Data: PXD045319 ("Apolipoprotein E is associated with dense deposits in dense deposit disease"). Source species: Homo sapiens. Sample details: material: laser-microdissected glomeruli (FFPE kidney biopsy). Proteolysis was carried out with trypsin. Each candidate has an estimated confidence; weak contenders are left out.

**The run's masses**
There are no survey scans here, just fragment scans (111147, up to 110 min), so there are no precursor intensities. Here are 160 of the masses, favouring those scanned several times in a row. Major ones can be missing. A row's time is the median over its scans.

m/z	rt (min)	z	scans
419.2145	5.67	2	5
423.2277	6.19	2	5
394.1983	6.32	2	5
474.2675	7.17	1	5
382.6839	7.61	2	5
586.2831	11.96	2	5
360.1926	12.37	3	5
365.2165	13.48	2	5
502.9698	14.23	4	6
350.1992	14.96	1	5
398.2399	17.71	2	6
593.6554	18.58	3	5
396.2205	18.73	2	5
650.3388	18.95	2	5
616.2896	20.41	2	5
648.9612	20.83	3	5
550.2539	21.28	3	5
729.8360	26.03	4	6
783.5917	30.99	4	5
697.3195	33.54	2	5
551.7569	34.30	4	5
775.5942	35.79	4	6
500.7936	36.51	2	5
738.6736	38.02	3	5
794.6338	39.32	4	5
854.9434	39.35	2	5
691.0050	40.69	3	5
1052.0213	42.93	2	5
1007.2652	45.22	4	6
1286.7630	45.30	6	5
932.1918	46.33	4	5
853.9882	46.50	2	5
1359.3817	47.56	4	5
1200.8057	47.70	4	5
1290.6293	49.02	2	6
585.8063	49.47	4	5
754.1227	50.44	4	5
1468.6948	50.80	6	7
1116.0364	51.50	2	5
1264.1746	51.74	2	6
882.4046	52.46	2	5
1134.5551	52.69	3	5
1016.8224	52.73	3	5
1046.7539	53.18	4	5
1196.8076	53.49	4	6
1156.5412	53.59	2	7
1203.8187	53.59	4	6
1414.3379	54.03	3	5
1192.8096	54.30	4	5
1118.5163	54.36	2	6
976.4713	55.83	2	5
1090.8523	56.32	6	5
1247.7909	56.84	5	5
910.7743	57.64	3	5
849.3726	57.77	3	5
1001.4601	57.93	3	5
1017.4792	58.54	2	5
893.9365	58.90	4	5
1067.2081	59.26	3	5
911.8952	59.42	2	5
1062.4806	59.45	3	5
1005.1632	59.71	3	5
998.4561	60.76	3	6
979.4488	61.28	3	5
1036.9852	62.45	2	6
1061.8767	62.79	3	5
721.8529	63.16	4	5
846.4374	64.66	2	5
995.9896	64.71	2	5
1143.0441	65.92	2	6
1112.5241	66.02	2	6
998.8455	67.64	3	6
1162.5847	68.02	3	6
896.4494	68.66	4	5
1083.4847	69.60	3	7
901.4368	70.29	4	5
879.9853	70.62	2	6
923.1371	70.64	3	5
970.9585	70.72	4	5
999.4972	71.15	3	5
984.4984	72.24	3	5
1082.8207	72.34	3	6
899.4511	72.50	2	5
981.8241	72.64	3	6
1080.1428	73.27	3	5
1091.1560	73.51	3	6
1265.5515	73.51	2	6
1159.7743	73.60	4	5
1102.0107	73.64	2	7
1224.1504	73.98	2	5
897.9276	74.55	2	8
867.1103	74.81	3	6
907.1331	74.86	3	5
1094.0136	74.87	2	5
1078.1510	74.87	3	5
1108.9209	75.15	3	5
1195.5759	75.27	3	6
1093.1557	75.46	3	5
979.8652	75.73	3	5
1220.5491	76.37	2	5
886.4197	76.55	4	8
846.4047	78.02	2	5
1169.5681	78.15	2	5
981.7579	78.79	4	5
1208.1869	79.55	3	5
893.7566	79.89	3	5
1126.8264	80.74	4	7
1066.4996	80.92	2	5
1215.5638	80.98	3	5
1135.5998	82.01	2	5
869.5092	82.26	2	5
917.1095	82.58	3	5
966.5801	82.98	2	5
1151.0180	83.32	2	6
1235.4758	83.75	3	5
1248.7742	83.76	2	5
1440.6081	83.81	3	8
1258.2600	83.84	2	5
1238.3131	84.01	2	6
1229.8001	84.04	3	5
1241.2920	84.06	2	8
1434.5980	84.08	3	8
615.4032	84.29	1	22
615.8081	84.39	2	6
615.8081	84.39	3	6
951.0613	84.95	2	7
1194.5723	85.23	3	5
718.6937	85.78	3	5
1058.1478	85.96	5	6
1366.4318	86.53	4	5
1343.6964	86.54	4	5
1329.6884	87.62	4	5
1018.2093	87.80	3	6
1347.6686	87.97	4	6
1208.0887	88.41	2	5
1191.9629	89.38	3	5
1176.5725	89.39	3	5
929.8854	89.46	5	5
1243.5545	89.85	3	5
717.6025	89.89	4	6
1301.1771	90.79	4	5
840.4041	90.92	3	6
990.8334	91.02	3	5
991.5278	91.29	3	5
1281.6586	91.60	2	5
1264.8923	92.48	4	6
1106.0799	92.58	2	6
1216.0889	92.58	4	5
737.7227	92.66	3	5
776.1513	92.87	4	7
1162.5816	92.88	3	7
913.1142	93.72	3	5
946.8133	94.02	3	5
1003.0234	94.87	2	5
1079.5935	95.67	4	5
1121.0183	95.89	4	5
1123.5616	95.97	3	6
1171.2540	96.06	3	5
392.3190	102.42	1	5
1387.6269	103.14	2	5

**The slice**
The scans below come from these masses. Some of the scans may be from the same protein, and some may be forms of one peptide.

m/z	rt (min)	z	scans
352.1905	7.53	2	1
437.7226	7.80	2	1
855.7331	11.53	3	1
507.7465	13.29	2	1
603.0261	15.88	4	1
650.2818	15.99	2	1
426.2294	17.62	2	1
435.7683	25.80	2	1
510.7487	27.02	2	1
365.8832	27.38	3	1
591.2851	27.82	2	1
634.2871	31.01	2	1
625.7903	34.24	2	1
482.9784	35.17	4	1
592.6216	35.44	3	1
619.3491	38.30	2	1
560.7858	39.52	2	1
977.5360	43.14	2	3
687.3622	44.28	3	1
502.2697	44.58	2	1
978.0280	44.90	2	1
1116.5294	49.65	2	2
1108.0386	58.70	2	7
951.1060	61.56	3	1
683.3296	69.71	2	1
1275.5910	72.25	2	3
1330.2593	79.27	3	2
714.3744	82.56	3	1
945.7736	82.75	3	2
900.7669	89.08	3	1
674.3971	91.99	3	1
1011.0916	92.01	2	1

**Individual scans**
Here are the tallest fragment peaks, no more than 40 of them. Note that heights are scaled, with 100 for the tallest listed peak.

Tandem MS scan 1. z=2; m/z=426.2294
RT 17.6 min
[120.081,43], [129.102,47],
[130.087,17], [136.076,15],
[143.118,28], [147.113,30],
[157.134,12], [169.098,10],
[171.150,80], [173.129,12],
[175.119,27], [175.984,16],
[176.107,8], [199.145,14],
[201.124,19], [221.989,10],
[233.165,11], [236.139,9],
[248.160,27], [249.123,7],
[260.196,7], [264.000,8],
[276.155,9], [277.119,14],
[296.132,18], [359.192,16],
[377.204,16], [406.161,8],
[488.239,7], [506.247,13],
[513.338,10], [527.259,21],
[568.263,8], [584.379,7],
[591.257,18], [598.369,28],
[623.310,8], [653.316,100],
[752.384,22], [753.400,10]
Assigned peaks:
147.113,y1
248.160,y2
377.204,y3
506.247,y4
653.316,y5
752.384,y6
199.145,b2
129.102,y1-18
130.087,y1-17
359.192,y3-18
488.239,y4-18
171.150,a2
249.123,internal FE-28
277.119,internal FE
406.161,internal FEQ(deam)
120.081,immonium F
Candidates, best first:
* VVFEQ(deam)TK (very high)

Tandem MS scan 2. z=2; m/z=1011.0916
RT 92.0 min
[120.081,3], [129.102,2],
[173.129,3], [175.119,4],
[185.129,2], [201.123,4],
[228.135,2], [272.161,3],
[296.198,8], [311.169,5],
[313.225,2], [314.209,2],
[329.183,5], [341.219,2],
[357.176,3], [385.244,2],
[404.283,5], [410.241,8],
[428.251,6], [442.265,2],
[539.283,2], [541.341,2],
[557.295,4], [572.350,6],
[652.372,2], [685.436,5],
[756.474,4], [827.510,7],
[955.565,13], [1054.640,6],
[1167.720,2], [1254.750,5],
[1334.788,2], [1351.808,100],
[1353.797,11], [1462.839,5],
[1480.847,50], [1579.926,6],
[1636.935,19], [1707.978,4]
Assigned peaks:
175.119,y1
572.350,y5
685.436,y6
756.474,y7
827.510,y8
955.565,y9
1054.640,y10
1167.720,y11
1254.750,y12
1351.808,y13
1480.847,y14
1579.926,y15
1636.935,y16
1707.978,y17
201.123,b2
314.209,b3
385.244,b4
442.265,b5
541.341,b6
1334.788,y13-17
1462.839,y14-18
296.198,b3-18
652.372,b7-18
173.129,a2
185.129,internal LA
228.135,internal VQ
272.161,internal SLA
329.183,internal SLAG
341.219,internal LVQ
357.176,internal AGVE
428.251,internal SLVQ
Candidates, best first:
* ISLAGVEPSLVQAALGQLVR (very high)

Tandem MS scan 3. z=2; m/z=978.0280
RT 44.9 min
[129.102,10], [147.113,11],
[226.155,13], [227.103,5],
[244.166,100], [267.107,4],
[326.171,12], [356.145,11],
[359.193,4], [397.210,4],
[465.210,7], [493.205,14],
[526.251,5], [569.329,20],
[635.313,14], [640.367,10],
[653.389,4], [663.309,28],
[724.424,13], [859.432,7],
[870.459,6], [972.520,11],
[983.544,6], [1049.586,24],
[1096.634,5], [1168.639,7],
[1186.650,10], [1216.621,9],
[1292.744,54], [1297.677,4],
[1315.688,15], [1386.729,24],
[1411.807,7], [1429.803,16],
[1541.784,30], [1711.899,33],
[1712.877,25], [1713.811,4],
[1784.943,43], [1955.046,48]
Assigned peaks:
147.113,y1
244.166,y2
359.193,y3
569.329,y5
640.367,y6
870.459,y8
983.544,y9
1096.634,y10
1292.744,y12
1429.803,y13
1784.943,y16
397.210,b4
526.251,b5
663.309,b6
859.432,b8
972.520,b9
1186.650,b11
1315.688,b12
1386.729,b13
1711.899,b16
129.102,y1-18
226.155,y2-18
1411.807,y13-18
1168.639,b11-18
1297.677,b12-18
635.313,a6
1955.046,prec
227.103,internal PE
267.107,internal EH
326.171,internal PLN(deam)
356.145,internal PEE
493.205,internal PEEH
653.389,internal PVLLTE
Candidates, best first:
* VAPEEHPVLLTEAPLN(deam)PK (very high)

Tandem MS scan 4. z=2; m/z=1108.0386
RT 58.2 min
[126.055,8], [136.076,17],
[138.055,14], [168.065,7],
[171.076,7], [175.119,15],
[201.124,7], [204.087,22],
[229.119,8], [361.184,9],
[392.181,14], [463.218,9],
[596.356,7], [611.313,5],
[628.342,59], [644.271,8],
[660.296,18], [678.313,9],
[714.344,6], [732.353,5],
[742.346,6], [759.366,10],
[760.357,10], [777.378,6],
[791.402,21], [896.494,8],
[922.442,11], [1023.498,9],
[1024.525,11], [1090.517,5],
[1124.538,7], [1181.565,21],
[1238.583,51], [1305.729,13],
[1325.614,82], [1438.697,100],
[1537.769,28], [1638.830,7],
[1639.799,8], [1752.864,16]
Assigned peaks:
175.119,y1
361.184,y3
628.342,y6
791.402,y7
922.442,y8
1023.498,y9
1124.538,y10
1181.565,y11
1238.583,y12
1325.614,y13
1438.697,y14
1537.769,y15
1638.830,y16
1752.864,y17
229.119,b2
392.181,b3
463.218,b4
678.313,b6
777.378,b7
611.313,y6-17
660.296,b6-18
759.366,b7-18
760.357,b7-17
201.124,a2
136.076,immonium Y
Candidates, best first:
* DLYANTVLSGGTTMYPGIADR (very high)

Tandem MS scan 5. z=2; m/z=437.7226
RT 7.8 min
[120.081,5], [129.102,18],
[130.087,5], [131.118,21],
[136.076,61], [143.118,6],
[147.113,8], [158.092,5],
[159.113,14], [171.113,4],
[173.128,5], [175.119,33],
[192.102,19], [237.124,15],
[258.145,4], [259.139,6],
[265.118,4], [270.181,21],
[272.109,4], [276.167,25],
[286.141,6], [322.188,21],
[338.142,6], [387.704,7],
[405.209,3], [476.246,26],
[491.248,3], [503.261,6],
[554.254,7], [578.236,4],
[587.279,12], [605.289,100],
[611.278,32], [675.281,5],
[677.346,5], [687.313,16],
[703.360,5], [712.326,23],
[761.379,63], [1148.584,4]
Assigned peaks:
175.119,y1
503.261,y4
703.360,y6
158.092,y1-17
554.254,b6-18
Candidates, best first:
* GNSLAEQR (high)

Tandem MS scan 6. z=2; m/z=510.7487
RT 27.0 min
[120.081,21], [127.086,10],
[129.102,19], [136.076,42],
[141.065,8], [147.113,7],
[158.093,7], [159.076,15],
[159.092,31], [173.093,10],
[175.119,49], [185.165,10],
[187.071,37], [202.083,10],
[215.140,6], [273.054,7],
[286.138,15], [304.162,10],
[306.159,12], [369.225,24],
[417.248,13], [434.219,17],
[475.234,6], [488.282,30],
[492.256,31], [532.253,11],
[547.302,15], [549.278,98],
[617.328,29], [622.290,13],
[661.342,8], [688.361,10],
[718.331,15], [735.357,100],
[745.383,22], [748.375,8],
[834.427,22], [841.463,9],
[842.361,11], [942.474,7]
Assigned peaks:
175.119,y1
492.256,y4
549.278,y5
735.357,y6
834.427,y7
187.071,b2
286.138,b3
158.093,y1-17
475.234,y4-17
532.253,y5-17
718.331,y6-17
159.076,a2
136.076,immonium Y
159.092,immonium W
Candidates, best first:
* GEVWGPGYR (very high)

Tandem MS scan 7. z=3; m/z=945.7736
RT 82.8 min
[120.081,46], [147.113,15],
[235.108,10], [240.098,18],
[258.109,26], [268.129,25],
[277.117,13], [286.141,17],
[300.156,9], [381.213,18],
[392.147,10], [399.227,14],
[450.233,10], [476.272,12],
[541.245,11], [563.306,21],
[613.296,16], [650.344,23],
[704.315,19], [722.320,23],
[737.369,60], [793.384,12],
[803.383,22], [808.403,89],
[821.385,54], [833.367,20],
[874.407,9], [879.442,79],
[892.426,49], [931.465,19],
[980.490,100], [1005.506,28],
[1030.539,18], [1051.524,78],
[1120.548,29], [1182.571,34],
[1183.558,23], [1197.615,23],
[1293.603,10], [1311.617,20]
Assigned peaks:
147.113,y1
476.272,y4
563.306,y5
650.344,y6
737.369,y7
808.403,y8
879.442,y9
980.490,y10
1051.524,y11
1182.571,y12
1311.617,y13
286.141,b2
399.227,b3
722.320,b5
821.385,b6
892.426,b7
1005.506,b8
1120.548,b9
1293.603,y13-18
268.129,b2-18
381.213,b3-18
541.245,b4-18
704.315,b5-18
803.383,b6-18
874.407,b7-18
240.098,internal EQ-18
258.109,internal EQ
277.117,internal FE
300.156,internal ALD
392.147,internal DFE
120.081,immonium F
Candidates, best first:
* EK(fo)LC(cam)YVALDFEQEMATAASSSSLEK (moderate)
* (fo)-EKLC(cam)YVALDFEQEMATAASSSSLEK (very low)
These differ only in where the modification sits.

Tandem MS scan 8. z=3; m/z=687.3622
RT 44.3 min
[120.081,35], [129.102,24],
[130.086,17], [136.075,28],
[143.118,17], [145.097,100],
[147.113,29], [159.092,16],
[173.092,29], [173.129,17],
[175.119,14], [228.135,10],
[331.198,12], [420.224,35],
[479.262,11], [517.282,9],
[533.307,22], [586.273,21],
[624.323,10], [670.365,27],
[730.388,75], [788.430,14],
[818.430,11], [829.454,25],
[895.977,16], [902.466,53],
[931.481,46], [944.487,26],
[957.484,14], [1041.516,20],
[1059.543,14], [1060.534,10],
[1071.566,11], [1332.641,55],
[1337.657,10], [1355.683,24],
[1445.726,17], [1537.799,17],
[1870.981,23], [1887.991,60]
Assigned peaks:
147.113,y1
420.224,y3
533.307,y4
670.365,y5
931.481,y7
1059.543,y8
895.977,y14^2+
1887.991,y15
944.487,y15^2+
173.092,b2
957.484,b16^2+
129.102,y1-18
130.086,y1-17
1041.516,y8-18
1870.981,y15-17
145.097,a2
228.135,internal NI
120.081,immonium F
136.075,immonium Y
159.092,immonium W
Candidates, best first:
* TAPYKNVNIQNFHISWK (very high)

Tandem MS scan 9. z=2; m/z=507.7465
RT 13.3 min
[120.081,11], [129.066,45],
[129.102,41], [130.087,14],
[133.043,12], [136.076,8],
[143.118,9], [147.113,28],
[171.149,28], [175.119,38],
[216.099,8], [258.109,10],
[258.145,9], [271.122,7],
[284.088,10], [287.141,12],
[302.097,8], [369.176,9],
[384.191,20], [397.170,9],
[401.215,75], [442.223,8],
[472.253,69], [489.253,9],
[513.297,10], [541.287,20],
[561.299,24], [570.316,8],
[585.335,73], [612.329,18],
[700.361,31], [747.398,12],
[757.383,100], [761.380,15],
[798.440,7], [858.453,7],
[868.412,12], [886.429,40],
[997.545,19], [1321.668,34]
Assigned peaks:
175.119,y1
401.215,y3
472.253,y4
585.335,y5
700.361,y6
757.383,y7
886.429,y8
129.066,b2
258.109,b3
384.191,y3-17
868.412,y8-18
284.088,internal EGD-18
302.097,internal EGD
Candidates, best first:
* GAEGDLAPER (very high)

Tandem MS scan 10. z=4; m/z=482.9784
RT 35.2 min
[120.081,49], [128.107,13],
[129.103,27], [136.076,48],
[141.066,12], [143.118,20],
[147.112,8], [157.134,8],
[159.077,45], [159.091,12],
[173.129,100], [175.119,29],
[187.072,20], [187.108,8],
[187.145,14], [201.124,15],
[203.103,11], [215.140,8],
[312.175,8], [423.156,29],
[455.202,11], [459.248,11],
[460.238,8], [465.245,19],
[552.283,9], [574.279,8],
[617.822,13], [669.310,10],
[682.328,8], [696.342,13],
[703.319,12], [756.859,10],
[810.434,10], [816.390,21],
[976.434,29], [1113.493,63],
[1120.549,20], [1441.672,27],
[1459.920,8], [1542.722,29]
Assigned peaks:
175.119,y1
312.175,y2
459.248,y3
574.279,y4
816.390,y6
976.434,y7
1441.672,y11
1542.722,y12
201.124,b2
703.319,b7
1113.493,b10
669.310,b12-18^2+
173.129,a2
159.077,internal DA-28
187.072,internal DA
120.081,immonium F
Candidates, best first:
* TVDATSQIHC(cam)IEDFHR (very high)

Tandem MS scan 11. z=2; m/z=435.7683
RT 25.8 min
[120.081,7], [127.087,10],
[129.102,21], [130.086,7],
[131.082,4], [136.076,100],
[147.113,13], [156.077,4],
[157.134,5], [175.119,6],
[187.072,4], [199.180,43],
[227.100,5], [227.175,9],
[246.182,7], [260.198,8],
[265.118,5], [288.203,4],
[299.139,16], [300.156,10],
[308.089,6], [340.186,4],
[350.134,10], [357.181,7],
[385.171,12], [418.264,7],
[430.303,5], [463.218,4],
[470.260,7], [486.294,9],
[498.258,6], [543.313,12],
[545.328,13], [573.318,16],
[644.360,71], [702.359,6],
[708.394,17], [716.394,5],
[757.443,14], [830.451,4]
Assigned peaks:
147.113,y1
260.198,y2
486.294,y4
543.313,y5
644.360,y6
757.443,y7
227.175,b2
129.102,y1-18
130.086,y1-17
199.180,a2
340.186,internal PEI
385.171,internal TGPE
Candidates, best first:
* IITGPEIK (very high)

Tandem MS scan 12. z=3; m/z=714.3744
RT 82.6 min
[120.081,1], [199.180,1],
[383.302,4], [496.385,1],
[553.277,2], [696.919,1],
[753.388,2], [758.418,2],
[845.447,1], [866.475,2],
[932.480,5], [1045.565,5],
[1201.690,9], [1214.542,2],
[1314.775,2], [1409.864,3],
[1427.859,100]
Assigned peaks:
553.277,y5
753.388,y7
866.475,y8
Candidates, best first:
* NTPAM(ox)YVAIQAVLSLYASGR (low)
* NTP(ox)AMYVAIQAVLSLYASGR (very low)
These differ only in where the modification sits.

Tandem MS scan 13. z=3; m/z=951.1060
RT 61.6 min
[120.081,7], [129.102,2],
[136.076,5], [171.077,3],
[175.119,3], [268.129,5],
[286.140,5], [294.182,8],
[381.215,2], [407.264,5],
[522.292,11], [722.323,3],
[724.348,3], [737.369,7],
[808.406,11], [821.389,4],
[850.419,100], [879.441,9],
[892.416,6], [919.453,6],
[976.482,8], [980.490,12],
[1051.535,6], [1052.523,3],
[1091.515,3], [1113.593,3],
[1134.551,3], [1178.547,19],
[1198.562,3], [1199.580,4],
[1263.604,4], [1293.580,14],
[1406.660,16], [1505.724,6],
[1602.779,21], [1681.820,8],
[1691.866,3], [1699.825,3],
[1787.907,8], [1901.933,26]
Assigned peaks:
737.369,y7
808.406,y8
879.441,y9
980.490,y10
1051.535,y11
1198.562,y12
286.140,b2
722.323,b5
821.389,b6
892.416,b7
129.102,y1-18
1263.604,y13-64
268.129,b2-18
381.215,b3-18
120.081,immonium F
136.076,immonium Y
Candidates, best first:
* EK(fo)LC(cam)YVALDFEQEM(ox)ATAASSSSLEK (very low)
* (fo)-EKLC(cam)YVALDFEQEM(ox)ATAASSSSLEK (very low)
These differ only in where the modification sits.

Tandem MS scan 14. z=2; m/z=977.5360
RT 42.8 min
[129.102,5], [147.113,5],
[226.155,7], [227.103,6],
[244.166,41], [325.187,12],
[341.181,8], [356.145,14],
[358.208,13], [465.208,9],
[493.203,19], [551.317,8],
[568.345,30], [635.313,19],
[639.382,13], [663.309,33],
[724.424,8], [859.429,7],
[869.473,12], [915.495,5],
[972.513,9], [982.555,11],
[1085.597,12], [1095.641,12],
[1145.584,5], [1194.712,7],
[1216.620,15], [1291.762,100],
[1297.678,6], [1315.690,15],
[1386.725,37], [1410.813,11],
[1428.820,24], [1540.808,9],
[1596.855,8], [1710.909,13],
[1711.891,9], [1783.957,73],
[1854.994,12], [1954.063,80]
Relative to scan 3, the neutral mass is about 0.98 Da lighter. The peaks in common include that scan's b6, b8, b9, b12, b13, y1 and y2. Moved by the same mass: that scan's b16 to 1710.909, y3 to 358.208, y5 to 568.345, y6 to 639.382, y8 to 869.473.
Assigned peaks:
147.113,y1
244.166,y2
358.208,y3
568.345,y5
639.382,y6
869.473,y8
982.555,y9
1095.641,y10
1194.712,y11
1291.762,y12
1428.820,y13
1783.957,y16
1854.994,y17
663.309,b6
859.429,b8
972.513,b9
1085.597,b10
1315.690,b12
1386.725,b13
1596.855,b15
1710.909,b16
129.102,y1-18
226.155,y2-18
341.181,y3-17
551.317,y5-17
1410.813,y13-18
1297.678,b12-18
635.313,a6
1954.063,prec
227.103,internal PE
325.187,internal PLN
356.145,internal PEE
493.203,internal PEEH
Candidates, best first:
* VAPEEHPVLLTEAPLNPK (very high)

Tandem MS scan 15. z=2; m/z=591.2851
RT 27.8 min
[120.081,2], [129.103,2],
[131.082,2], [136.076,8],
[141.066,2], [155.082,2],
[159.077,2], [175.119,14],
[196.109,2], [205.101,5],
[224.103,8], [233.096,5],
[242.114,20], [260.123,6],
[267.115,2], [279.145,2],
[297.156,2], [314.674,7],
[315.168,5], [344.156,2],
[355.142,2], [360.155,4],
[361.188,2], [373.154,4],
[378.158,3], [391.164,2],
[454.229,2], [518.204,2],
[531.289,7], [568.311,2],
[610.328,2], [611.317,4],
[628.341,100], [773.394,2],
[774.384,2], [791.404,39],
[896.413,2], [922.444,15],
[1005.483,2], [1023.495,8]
Relative to scan 4, this peptide measures about 1033.51 Da lighter. Recurring here: scan 4's y1, y6, y7, y8 and y9.
Assigned peaks:
175.119,y1
531.289,y5
628.341,y6
314.674,y6^2+
791.404,y7
922.444,y8
1023.495,y9
159.077,b2
260.123,b3
391.164,b4
344.156,y3-17
610.328,y6-18
611.317,y6-17
773.394,y7-18
774.384,y7-17
1005.483,y9-18
141.066,b2-18
242.114,b3-18
373.154,b4-18
131.082,a2
155.082,internal PG
205.101,internal TM-28
233.096,internal TM
454.229,internal PGIAD
136.076,immonium Y
Candidates, best first:
* GTTMYPGIADR (very high)

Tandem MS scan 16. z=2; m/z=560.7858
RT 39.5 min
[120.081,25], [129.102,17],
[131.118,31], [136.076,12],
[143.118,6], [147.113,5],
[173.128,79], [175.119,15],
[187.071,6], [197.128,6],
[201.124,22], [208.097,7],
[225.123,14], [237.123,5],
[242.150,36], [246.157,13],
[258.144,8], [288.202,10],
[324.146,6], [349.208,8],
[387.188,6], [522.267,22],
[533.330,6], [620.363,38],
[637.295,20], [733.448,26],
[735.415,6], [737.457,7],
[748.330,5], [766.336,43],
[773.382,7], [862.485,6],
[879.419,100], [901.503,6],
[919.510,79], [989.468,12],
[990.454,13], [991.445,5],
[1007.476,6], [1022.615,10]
Assigned peaks:
175.119,y1
246.157,y2
522.267,y4
637.295,y5
766.336,y6
879.419,y7
1007.476,y8
242.150,b2
748.330,y6-18
989.468,y8-18
990.454,y8-17
225.123,b2-17
120.081,immonium F
Candidates, best first:
* LQIEDFEAR (very high)

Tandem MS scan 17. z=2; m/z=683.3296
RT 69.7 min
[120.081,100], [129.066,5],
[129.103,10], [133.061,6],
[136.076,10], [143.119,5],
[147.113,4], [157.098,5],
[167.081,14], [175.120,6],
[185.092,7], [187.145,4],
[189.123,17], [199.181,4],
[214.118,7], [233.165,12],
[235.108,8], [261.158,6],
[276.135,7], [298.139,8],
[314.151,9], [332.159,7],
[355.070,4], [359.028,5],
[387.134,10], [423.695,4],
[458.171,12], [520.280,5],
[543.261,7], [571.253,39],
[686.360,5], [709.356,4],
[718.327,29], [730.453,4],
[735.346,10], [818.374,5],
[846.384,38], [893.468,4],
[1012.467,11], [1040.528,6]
Assigned peaks:
189.123,y2
520.280,y5
387.134,b3
458.171,b4
571.253,b5
718.327,b6
846.384,b7
1012.467,b9-18
543.261,a5
157.098,internal PS-28
167.081,internal PS-18
185.092,internal PS
233.165,internal LF-28
235.108,internal SF
261.158,internal LF
276.135,internal FQ
298.139,internal PEA
314.151,internal PSF-18
332.159,internal PSF
120.081,immonium F
Candidates, best first:
* C(cam)PEALFQPSFLG (low)
* C(cam)PEAIFQPSFLG (low)
I/L variants: identical fragment masses.

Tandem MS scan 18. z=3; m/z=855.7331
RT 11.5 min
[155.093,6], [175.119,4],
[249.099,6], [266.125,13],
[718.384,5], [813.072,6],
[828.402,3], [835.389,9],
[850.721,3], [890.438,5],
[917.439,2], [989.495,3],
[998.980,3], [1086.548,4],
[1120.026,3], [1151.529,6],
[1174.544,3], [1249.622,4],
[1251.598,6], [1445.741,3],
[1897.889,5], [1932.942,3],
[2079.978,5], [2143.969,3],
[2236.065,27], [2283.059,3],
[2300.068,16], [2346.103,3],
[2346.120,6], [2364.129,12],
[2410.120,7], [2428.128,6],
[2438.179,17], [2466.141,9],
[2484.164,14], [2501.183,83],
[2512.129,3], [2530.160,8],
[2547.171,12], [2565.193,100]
Assigned peaks:
175.119,y1
718.384,y6
890.438,y8
989.495,y9
1897.889,y17
998.980,y18^2+
2143.969,y19
2300.068,y21
2428.128,y22
266.125,b2
2079.978,y19-64
2236.065,y21-64
2283.059,y21-17
2364.129,y22-64
2410.120,y22-18
249.099,b2-17
2565.193,prec
Candidates, best first:
* HQGVM(ox)VGMGQK(ac)DSYVGDEAQSKR (very low)

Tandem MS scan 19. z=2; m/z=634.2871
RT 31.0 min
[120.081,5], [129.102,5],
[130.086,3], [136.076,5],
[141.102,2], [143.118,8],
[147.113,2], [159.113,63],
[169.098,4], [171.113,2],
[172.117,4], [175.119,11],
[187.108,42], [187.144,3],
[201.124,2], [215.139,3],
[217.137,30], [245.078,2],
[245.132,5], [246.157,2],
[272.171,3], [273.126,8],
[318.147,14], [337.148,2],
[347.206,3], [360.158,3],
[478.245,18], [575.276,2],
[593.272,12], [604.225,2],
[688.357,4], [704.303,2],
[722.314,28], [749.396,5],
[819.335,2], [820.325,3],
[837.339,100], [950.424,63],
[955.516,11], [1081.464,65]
Assigned peaks:
175.119,y1
246.157,y2
347.206,y3
478.245,y4
593.272,y5
722.314,y6
837.339,y7
950.424,y8
1081.464,y9
187.108,b2
318.147,b3
704.303,y6-18
819.335,y7-18
169.098,b2-18
159.113,a2
217.137,internal MI-28
245.078,internal DE
245.132,internal MI
360.158,internal MID
Candidates, best first:
* SVMIDEDMTAR (very high)

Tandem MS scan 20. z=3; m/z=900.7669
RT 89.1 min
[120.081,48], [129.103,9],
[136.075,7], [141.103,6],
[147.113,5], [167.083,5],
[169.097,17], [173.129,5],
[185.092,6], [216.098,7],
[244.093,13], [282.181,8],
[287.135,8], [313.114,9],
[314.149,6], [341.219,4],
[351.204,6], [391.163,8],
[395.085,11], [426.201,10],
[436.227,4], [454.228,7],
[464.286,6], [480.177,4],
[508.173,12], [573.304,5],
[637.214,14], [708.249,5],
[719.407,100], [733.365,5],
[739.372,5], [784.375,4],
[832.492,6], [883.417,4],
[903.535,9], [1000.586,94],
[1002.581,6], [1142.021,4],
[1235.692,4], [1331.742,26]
Assigned peaks:
147.113,y1
351.204,y3
464.286,y4
719.407,y7
832.492,y8
903.535,y9
1000.586,y10
1331.742,y13
244.093,b2
395.085,b3
508.173,b4
637.214,b5
708.249,b6
129.103,y1-18
216.098,a2
480.177,a4
141.103,internal PA-28
167.083,internal PS-18
169.097,internal PA
185.092,internal PS
282.181,internal PAI
391.163,internal FQD
573.304,internal PSALGF
120.081,immonium F
Candidates, best first:
* NEC(triox)LEAGTLFQDPSFPAIPSALGFK (high)

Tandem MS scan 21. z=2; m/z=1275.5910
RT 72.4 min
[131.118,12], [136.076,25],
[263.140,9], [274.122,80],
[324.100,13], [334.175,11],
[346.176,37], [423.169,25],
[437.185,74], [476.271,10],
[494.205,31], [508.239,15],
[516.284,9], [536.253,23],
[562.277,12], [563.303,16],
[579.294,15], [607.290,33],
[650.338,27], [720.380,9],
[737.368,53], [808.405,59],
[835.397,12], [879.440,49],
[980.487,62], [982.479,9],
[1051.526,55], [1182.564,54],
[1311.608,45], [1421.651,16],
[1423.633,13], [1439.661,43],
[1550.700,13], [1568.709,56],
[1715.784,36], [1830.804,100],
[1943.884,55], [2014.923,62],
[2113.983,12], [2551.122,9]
Assigned peaks:
476.271,y4
563.303,y5
650.338,y6
737.368,y7
808.405,y8
879.440,y9
980.487,y10
1051.526,y11
1182.564,y12
1311.608,y13
1439.661,y14
1568.709,y15
1715.784,y16
1830.804,y17
1943.884,y18
2014.923,y19
2113.983,y20
274.122,b2
437.185,b3
536.253,b4
607.290,b5
720.380,b6
835.397,b7
1421.651,y14-18
1550.700,y15-18
579.294,a5
263.140,internal YV
324.100,internal C(cam)Y
334.175,internal YVA
423.169,internal C(cam)YV
494.205,internal C(cam)YVA
136.076,immonium Y
Candidates, best first:
* LC(cam)YVALDFEQEMATAASSSSLEK (very high)

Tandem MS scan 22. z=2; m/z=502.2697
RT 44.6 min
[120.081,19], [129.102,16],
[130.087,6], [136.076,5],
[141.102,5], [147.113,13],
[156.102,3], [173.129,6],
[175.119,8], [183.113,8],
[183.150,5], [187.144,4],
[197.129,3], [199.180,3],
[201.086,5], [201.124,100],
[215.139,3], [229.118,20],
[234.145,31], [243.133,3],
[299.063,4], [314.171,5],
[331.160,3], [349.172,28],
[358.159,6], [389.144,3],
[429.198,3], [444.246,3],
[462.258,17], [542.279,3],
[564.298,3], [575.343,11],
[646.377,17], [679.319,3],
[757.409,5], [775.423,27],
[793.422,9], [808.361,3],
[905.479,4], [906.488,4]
Assigned peaks:
147.113,y1
234.145,y2
349.172,y3
462.258,y4
575.343,y5
646.377,y6
775.423,y7
229.118,b2
358.159,b3
429.198,b4
542.279,b5
129.102,y1-18
130.087,y1-17
331.160,y3-18
444.246,y4-18
757.409,y7-18
201.124,a2
201.086,internal EA
215.139,internal LE-28
243.133,internal LE
314.171,internal LEA
Candidates, best first:
* DLEALLN(deam)SK (very high)

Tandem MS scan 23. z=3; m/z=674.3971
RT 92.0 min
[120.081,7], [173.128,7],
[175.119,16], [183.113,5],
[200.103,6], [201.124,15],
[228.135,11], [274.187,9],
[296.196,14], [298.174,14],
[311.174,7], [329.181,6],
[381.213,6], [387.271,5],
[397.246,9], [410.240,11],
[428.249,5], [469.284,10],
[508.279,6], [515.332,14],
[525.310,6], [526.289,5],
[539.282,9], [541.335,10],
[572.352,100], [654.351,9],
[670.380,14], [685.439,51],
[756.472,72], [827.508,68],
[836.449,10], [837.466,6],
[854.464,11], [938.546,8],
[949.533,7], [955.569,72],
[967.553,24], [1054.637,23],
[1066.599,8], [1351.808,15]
Same neutral mass as scan 2, in a different charge state and at about the same time. Recurring here: scan 2's y1, y5, y6, y7, y8, y9, y10 and y13.
Assigned peaks:
175.119,y1
274.187,y2
387.271,y3
515.332,y4
572.352,y5
685.439,y6
756.472,y7
827.508,y8
955.569,y9
1054.637,y10
1351.808,y13
201.124,b2
541.335,b6
670.380,b7
854.464,b9
967.553,b10
938.546,y9-17
183.113,b2-18
296.196,b3-18
836.449,b9-18
949.533,b10-18
173.128,a2
200.103,internal QA
228.135,internal VQ
298.174,internal PSL
329.181,internal SLAG
397.246,internal PSLV
428.249,internal SLVQ
Candidates, best first:
* ISLAGVEPSLVQAALGQLVR (very high)

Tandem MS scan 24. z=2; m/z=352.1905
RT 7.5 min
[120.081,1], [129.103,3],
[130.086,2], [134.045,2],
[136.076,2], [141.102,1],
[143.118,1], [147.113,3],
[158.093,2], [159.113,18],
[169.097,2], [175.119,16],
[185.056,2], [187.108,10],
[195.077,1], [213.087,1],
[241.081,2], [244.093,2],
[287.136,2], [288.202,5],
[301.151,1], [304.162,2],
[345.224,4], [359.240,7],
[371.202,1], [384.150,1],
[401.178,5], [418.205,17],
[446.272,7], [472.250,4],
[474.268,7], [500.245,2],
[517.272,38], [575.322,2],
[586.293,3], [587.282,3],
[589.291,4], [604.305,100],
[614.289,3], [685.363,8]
Assigned peaks:
175.119,y1
304.162,y2
474.268,y4
301.151,b4
158.093,y1-17
287.136,y2-17
Candidates, best first:
* TGAAVQ(deam)R (moderate)

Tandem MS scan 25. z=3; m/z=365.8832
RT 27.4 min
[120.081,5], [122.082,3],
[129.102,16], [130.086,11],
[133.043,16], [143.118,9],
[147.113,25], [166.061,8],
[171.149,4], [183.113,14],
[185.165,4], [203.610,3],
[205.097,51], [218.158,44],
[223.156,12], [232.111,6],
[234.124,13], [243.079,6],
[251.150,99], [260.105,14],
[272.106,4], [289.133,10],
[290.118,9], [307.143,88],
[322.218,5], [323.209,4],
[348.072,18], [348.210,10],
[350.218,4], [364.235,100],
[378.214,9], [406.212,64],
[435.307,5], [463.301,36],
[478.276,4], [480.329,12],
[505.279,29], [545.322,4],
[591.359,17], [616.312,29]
Assigned peaks:
147.113,y1
307.143,y2
406.212,y3
203.610,y3^2+
505.279,y4
251.150,b2
364.235,b3
463.301,b4
591.359,b5
129.102,y1-18
130.086,y1-17
289.133,y2-18
290.118,y2-17
616.312,y5-17
223.156,a2
435.307,a4
232.111,internal VC(cam)-28
260.105,internal VC(cam)
350.218,internal HIV
478.276,internal HIVQ
133.043,immonium C(cam)
Candidates, best first:
* LHIVQVVC(cam)K (very high)

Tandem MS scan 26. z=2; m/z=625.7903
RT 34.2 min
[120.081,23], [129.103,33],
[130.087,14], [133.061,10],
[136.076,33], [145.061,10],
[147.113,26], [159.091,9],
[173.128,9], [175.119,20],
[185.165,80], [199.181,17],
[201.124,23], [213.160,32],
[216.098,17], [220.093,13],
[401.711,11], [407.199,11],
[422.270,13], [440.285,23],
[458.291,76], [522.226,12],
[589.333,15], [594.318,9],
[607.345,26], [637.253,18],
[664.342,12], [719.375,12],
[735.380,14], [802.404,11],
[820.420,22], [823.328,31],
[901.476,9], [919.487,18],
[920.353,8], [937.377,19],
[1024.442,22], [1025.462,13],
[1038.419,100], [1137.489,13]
Assigned peaks:
147.113,y1
407.199,y3
522.226,y4
637.253,y5
823.328,y6
937.377,y7
1038.419,y8
1137.489,y9
213.160,b2
129.103,y1-18
130.087,y1-17
920.353,y7-17
185.165,a2
173.128,internal VT-28
201.124,internal VT
216.098,internal TN
159.091,immonium W
Candidates, best first:
* IVTNWDDMEK (very high)

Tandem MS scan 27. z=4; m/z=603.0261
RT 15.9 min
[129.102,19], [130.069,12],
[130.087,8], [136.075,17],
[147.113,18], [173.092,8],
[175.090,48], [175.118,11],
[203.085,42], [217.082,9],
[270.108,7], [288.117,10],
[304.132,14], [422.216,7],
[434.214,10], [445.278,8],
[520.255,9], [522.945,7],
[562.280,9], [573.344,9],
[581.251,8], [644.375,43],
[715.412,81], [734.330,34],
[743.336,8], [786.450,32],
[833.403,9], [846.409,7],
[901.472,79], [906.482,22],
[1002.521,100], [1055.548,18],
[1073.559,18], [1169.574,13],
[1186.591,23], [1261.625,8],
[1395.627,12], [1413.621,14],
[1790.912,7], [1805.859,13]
Assigned peaks:
147.113,y1
562.280,y5
734.330,y7
833.403,y8
581.251,y16^3+
422.216,b4
1413.621,b13
129.102,y1-18
130.087,y1-17
173.092,y3-17^2+
1395.627,b13-18
136.075,immonium Y
Candidates, best first:
* HQGVM(ox)VGMGQK(ac)DSYVGDEAQSK (very low)
* HQGVMVGM(ox)GQK(ac)DSYVGDEAQSK (very low)
These differ only in where the modification sits.

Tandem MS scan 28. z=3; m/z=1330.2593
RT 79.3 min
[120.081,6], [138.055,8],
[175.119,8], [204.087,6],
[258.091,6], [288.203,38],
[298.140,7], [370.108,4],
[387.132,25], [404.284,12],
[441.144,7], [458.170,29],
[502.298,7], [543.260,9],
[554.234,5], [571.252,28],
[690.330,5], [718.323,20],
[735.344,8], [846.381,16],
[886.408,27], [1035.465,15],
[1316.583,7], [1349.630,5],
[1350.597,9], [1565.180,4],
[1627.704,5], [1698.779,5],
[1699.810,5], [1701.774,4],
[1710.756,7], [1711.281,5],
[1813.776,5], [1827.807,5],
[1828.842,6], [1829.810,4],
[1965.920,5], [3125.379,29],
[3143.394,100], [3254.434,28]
Assigned peaks:
175.119,y1
288.203,y2
502.298,y4
1349.630,y11
1698.779,y14
1827.807,y15
3143.394,y27
258.091,b2
387.132,b3
458.170,b4
571.252,b5
718.323,b6
846.381,b7
1035.465,y8-17
3125.379,y27-18
3254.434,y28-17
1627.704,y28-17^2+
543.260,a5
690.330,a6
298.140,internal PEA
120.081,immonium F
Candidates, best first:
* C(cam)PEALFQPSFLGMESC(cam)GIHETTFN(-nh3)SIM(ox)KC(cam)DVDIR (very low)

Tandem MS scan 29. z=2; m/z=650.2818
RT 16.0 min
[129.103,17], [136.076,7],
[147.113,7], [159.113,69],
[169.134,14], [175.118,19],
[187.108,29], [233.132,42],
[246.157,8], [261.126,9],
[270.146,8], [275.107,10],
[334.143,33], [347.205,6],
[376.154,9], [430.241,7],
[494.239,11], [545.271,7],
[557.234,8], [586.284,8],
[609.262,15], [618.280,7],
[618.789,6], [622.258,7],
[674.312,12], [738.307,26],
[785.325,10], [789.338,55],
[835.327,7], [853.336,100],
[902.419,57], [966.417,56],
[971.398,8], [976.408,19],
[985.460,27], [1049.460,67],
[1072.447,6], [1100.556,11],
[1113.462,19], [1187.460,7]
Against scan 19, the neutral mass is about 31.99 Da heavier. The peaks in common include scan 19's b2, y1, y2 and y3. Moved by the same mass: scan 19's y9 to 1113.462.
Assigned peaks:
175.118,y1
246.157,y2
347.205,y3
494.239,y4
609.262,y5
738.307,y6
853.336,y7
966.417,y8
1113.462,y9
557.234,y9^2+
187.108,b2
334.143,b3
430.241,y4-64
545.271,y5-64
674.312,y6-64
789.338,y7-64
835.327,y7-18
902.419,y8-64
1049.460,y9-64
270.146,b3-64
159.113,a2
618.280,prec-64^2+
233.132,internal M(ox)I-28
261.126,internal M(ox)I
376.154,internal M(ox)ID
Candidates, best first:
* SVM(ox)IDEDM(ox)TAR (very high)

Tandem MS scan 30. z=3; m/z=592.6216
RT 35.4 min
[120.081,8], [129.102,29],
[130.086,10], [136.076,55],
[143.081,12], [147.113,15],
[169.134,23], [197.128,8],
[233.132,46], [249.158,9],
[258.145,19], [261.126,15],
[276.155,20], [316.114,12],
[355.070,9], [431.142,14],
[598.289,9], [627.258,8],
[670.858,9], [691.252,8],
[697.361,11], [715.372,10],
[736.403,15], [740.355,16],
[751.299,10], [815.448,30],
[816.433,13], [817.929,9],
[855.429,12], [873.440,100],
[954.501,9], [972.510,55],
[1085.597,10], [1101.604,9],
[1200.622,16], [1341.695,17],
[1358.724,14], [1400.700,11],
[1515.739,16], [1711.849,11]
Assigned peaks:
147.113,y1
276.155,y2
715.372,y6
873.440,y8
972.510,y9
1085.597,y10
1200.622,y11
1400.700,y13
1515.739,y14
261.126,b2
129.102,y1-18
130.086,y1-17
258.145,y2-18
697.361,y6-18
855.429,y8-18
954.501,y9-18
197.128,b2-64
627.258,b6-64
233.132,a2
316.114,internal DAE
431.142,internal DAED
Candidates, best first:
* M(ox)LDAEDIVGTARPDEK (very high)

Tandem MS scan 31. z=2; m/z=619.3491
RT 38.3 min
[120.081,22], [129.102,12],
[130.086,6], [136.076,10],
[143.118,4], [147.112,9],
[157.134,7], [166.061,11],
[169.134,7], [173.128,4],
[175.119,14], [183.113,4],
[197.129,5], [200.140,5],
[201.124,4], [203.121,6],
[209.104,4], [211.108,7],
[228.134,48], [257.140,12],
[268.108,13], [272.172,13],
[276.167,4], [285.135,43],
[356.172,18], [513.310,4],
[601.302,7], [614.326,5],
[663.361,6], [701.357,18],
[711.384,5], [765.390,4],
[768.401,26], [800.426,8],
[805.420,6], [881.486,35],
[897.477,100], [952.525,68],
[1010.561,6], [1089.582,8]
Assigned peaks:
175.119,y1
272.172,y2
614.326,y5
701.357,y6
800.426,y7
897.477,y8
1010.561,y9
228.134,b2
211.108,b2-17
200.140,a2
Candidates, best first:
* LNIPVSQVN(deam)PR (low)
* LNIPVSQ(deam)VNPR (low)
These differ only in where the modification sits.

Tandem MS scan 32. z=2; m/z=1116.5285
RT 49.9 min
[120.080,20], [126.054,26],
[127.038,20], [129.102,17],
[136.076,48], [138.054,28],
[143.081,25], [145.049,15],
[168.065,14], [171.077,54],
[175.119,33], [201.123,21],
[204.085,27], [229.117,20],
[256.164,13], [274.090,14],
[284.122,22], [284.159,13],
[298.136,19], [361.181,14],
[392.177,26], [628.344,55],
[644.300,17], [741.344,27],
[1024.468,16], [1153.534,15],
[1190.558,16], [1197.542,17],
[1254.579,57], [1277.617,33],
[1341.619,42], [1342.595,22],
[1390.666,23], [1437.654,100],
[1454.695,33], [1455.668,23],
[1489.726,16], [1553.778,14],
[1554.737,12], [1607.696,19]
Assigned peaks:
175.119,y1
361.181,y3
628.344,y6
1197.542,y11
1254.579,y12
1341.619,y13
1454.695,y14
1553.778,y15
229.117,b2
392.177,b3
1277.617,y13-64
1437.654,y14-17
201.123,a2
136.076,immonium Y
Candidates, best first:
* DLYAN(deam)TVLSGGTTM(ox)YPGIADR (very low)

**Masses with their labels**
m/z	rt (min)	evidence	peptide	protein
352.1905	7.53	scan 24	TGAAVQ(deam)R (uncertain)	PAPLN, if the peptide is right
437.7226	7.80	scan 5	GNSLAEQR	TOM1L2
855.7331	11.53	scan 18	HQGVM(ox)VGMGQK(ac)DSYVGDEAQSKR (only a guess)	ACTB (or a close relative), if the peptide is right
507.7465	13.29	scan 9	GAEGDLAPER	PAPLN
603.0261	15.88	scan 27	HQGVM(ox)VGMGQK(ac)DSYVGDEAQSK (only a guess)	ACTB (or a close relative), if the peptide is right
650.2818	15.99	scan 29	SVM(ox)IDEDM(ox)TAR	ILK
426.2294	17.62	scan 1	VVFEQ(deam)TK	TPI1
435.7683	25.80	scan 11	IITGPEIK	POSTN
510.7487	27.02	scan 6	GEVWGPGYR	TRIP6
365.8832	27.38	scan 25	LHIVQVVC(cam)K	CLIC1
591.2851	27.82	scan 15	GTTMYPGIADR	ACTB (or a close relative)
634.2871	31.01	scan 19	SVMIDEDMTAR	ILK
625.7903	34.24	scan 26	IVTNWDDMEK	ACTB (or a close relative)
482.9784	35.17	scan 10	TVDATSQIHC(cam)IEDFHR	TRIP6
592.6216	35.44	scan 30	M(ox)LDAEDIVGTARPDEK	ACTN1
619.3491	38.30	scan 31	LNIPVSQVN(deam)PR (site uncertain)	ATP1A1 (or a close relative)
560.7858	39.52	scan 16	LQIEDFEAR	NDUFA13
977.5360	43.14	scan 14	VAPEEHPVLLTEAPLNPK	ACTB (or a close relative)
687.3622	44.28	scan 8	TAPYKNVNIQNFHISWK	ACTN1
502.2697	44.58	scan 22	DLEALLN(deam)SK	LMNA
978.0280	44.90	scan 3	VAPEEHPVLLTEAPLN(deam)PK	ACTB (or a close relative)
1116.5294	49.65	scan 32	DLYAN(deam)TVLSGGTTM(ox)YPGIADR (only a guess)	ACTB (or a close relative), if the peptide is right
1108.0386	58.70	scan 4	DLYANTVLSGGTTMYPGIADR	ACTB (or a close relative)
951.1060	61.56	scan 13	EK(fo)LC(cam)YVALDFEQEM(ox)ATAASSSSLEK (only a guess)	ACTB (or a close relative), if the peptide is right
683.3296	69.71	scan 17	C(cam)PEALFQPSFLG (I or L uncertain)	ACTB (or a close relative)
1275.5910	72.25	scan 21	LC(cam)YVALDFEQEMATAASSSSLEK	ACTB (or a close relative)
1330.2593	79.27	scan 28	C(cam)PEALFQPSFLGMESC(cam)GIHETTFN(-nh3)SIM(ox)KC(cam)DVDIR (only a guess)	ACTB (or a close relative), if the peptide is right
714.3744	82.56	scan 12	NTPAM(ox)YVAIQAVLSLYASGR (only a guess)	ACTB (or a close relative), if the peptide is right
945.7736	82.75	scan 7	EK(fo)LC(cam)YVALDFEQEMATAASSSSLEK (site uncertain)	ACTB (or a close relative)
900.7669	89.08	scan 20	NEC(triox)LEAGTLFQDPSFPAIPSALGFK	CAPN2
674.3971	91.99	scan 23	ISLAGVEPSLVQAALGQLVR	PAPLN
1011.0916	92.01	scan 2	ISLAGVEPSLVQAALGQLVR	PAPLN

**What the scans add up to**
- Scans 2, 9 and 23: 2 peptides of Papilin (PAPLN, O95428). These scans cover residues 258-267 and 909-928 of its 1278 residues. Scan 24 may belong here too.
- Scans 3, 4, 7, 14, 15, 17, 21 and 26: 7 peptides of Actin, cytoplasmic 1 (ACTB, P60709). These scans cover residues 75-84, 96-113, 214-238, 257-268 and 292-312 of its 375 residues. Each could also come from a close relative. Scans 12, 13, 18, 27, 28 and 32 may belong here too.
- Scans 6 and 10: 2 peptides of Thyroid receptor-interacting protein 6 (TRIP6, Q15654). These scans cover residues 206-214 and 378-393 of its 476 residues.
- Scans 8 and 30: 2 peptides of Alpha-actinin-1 (ACTN1, P12814). These scans cover residues 158-174 and 221-236 of its 892 residues.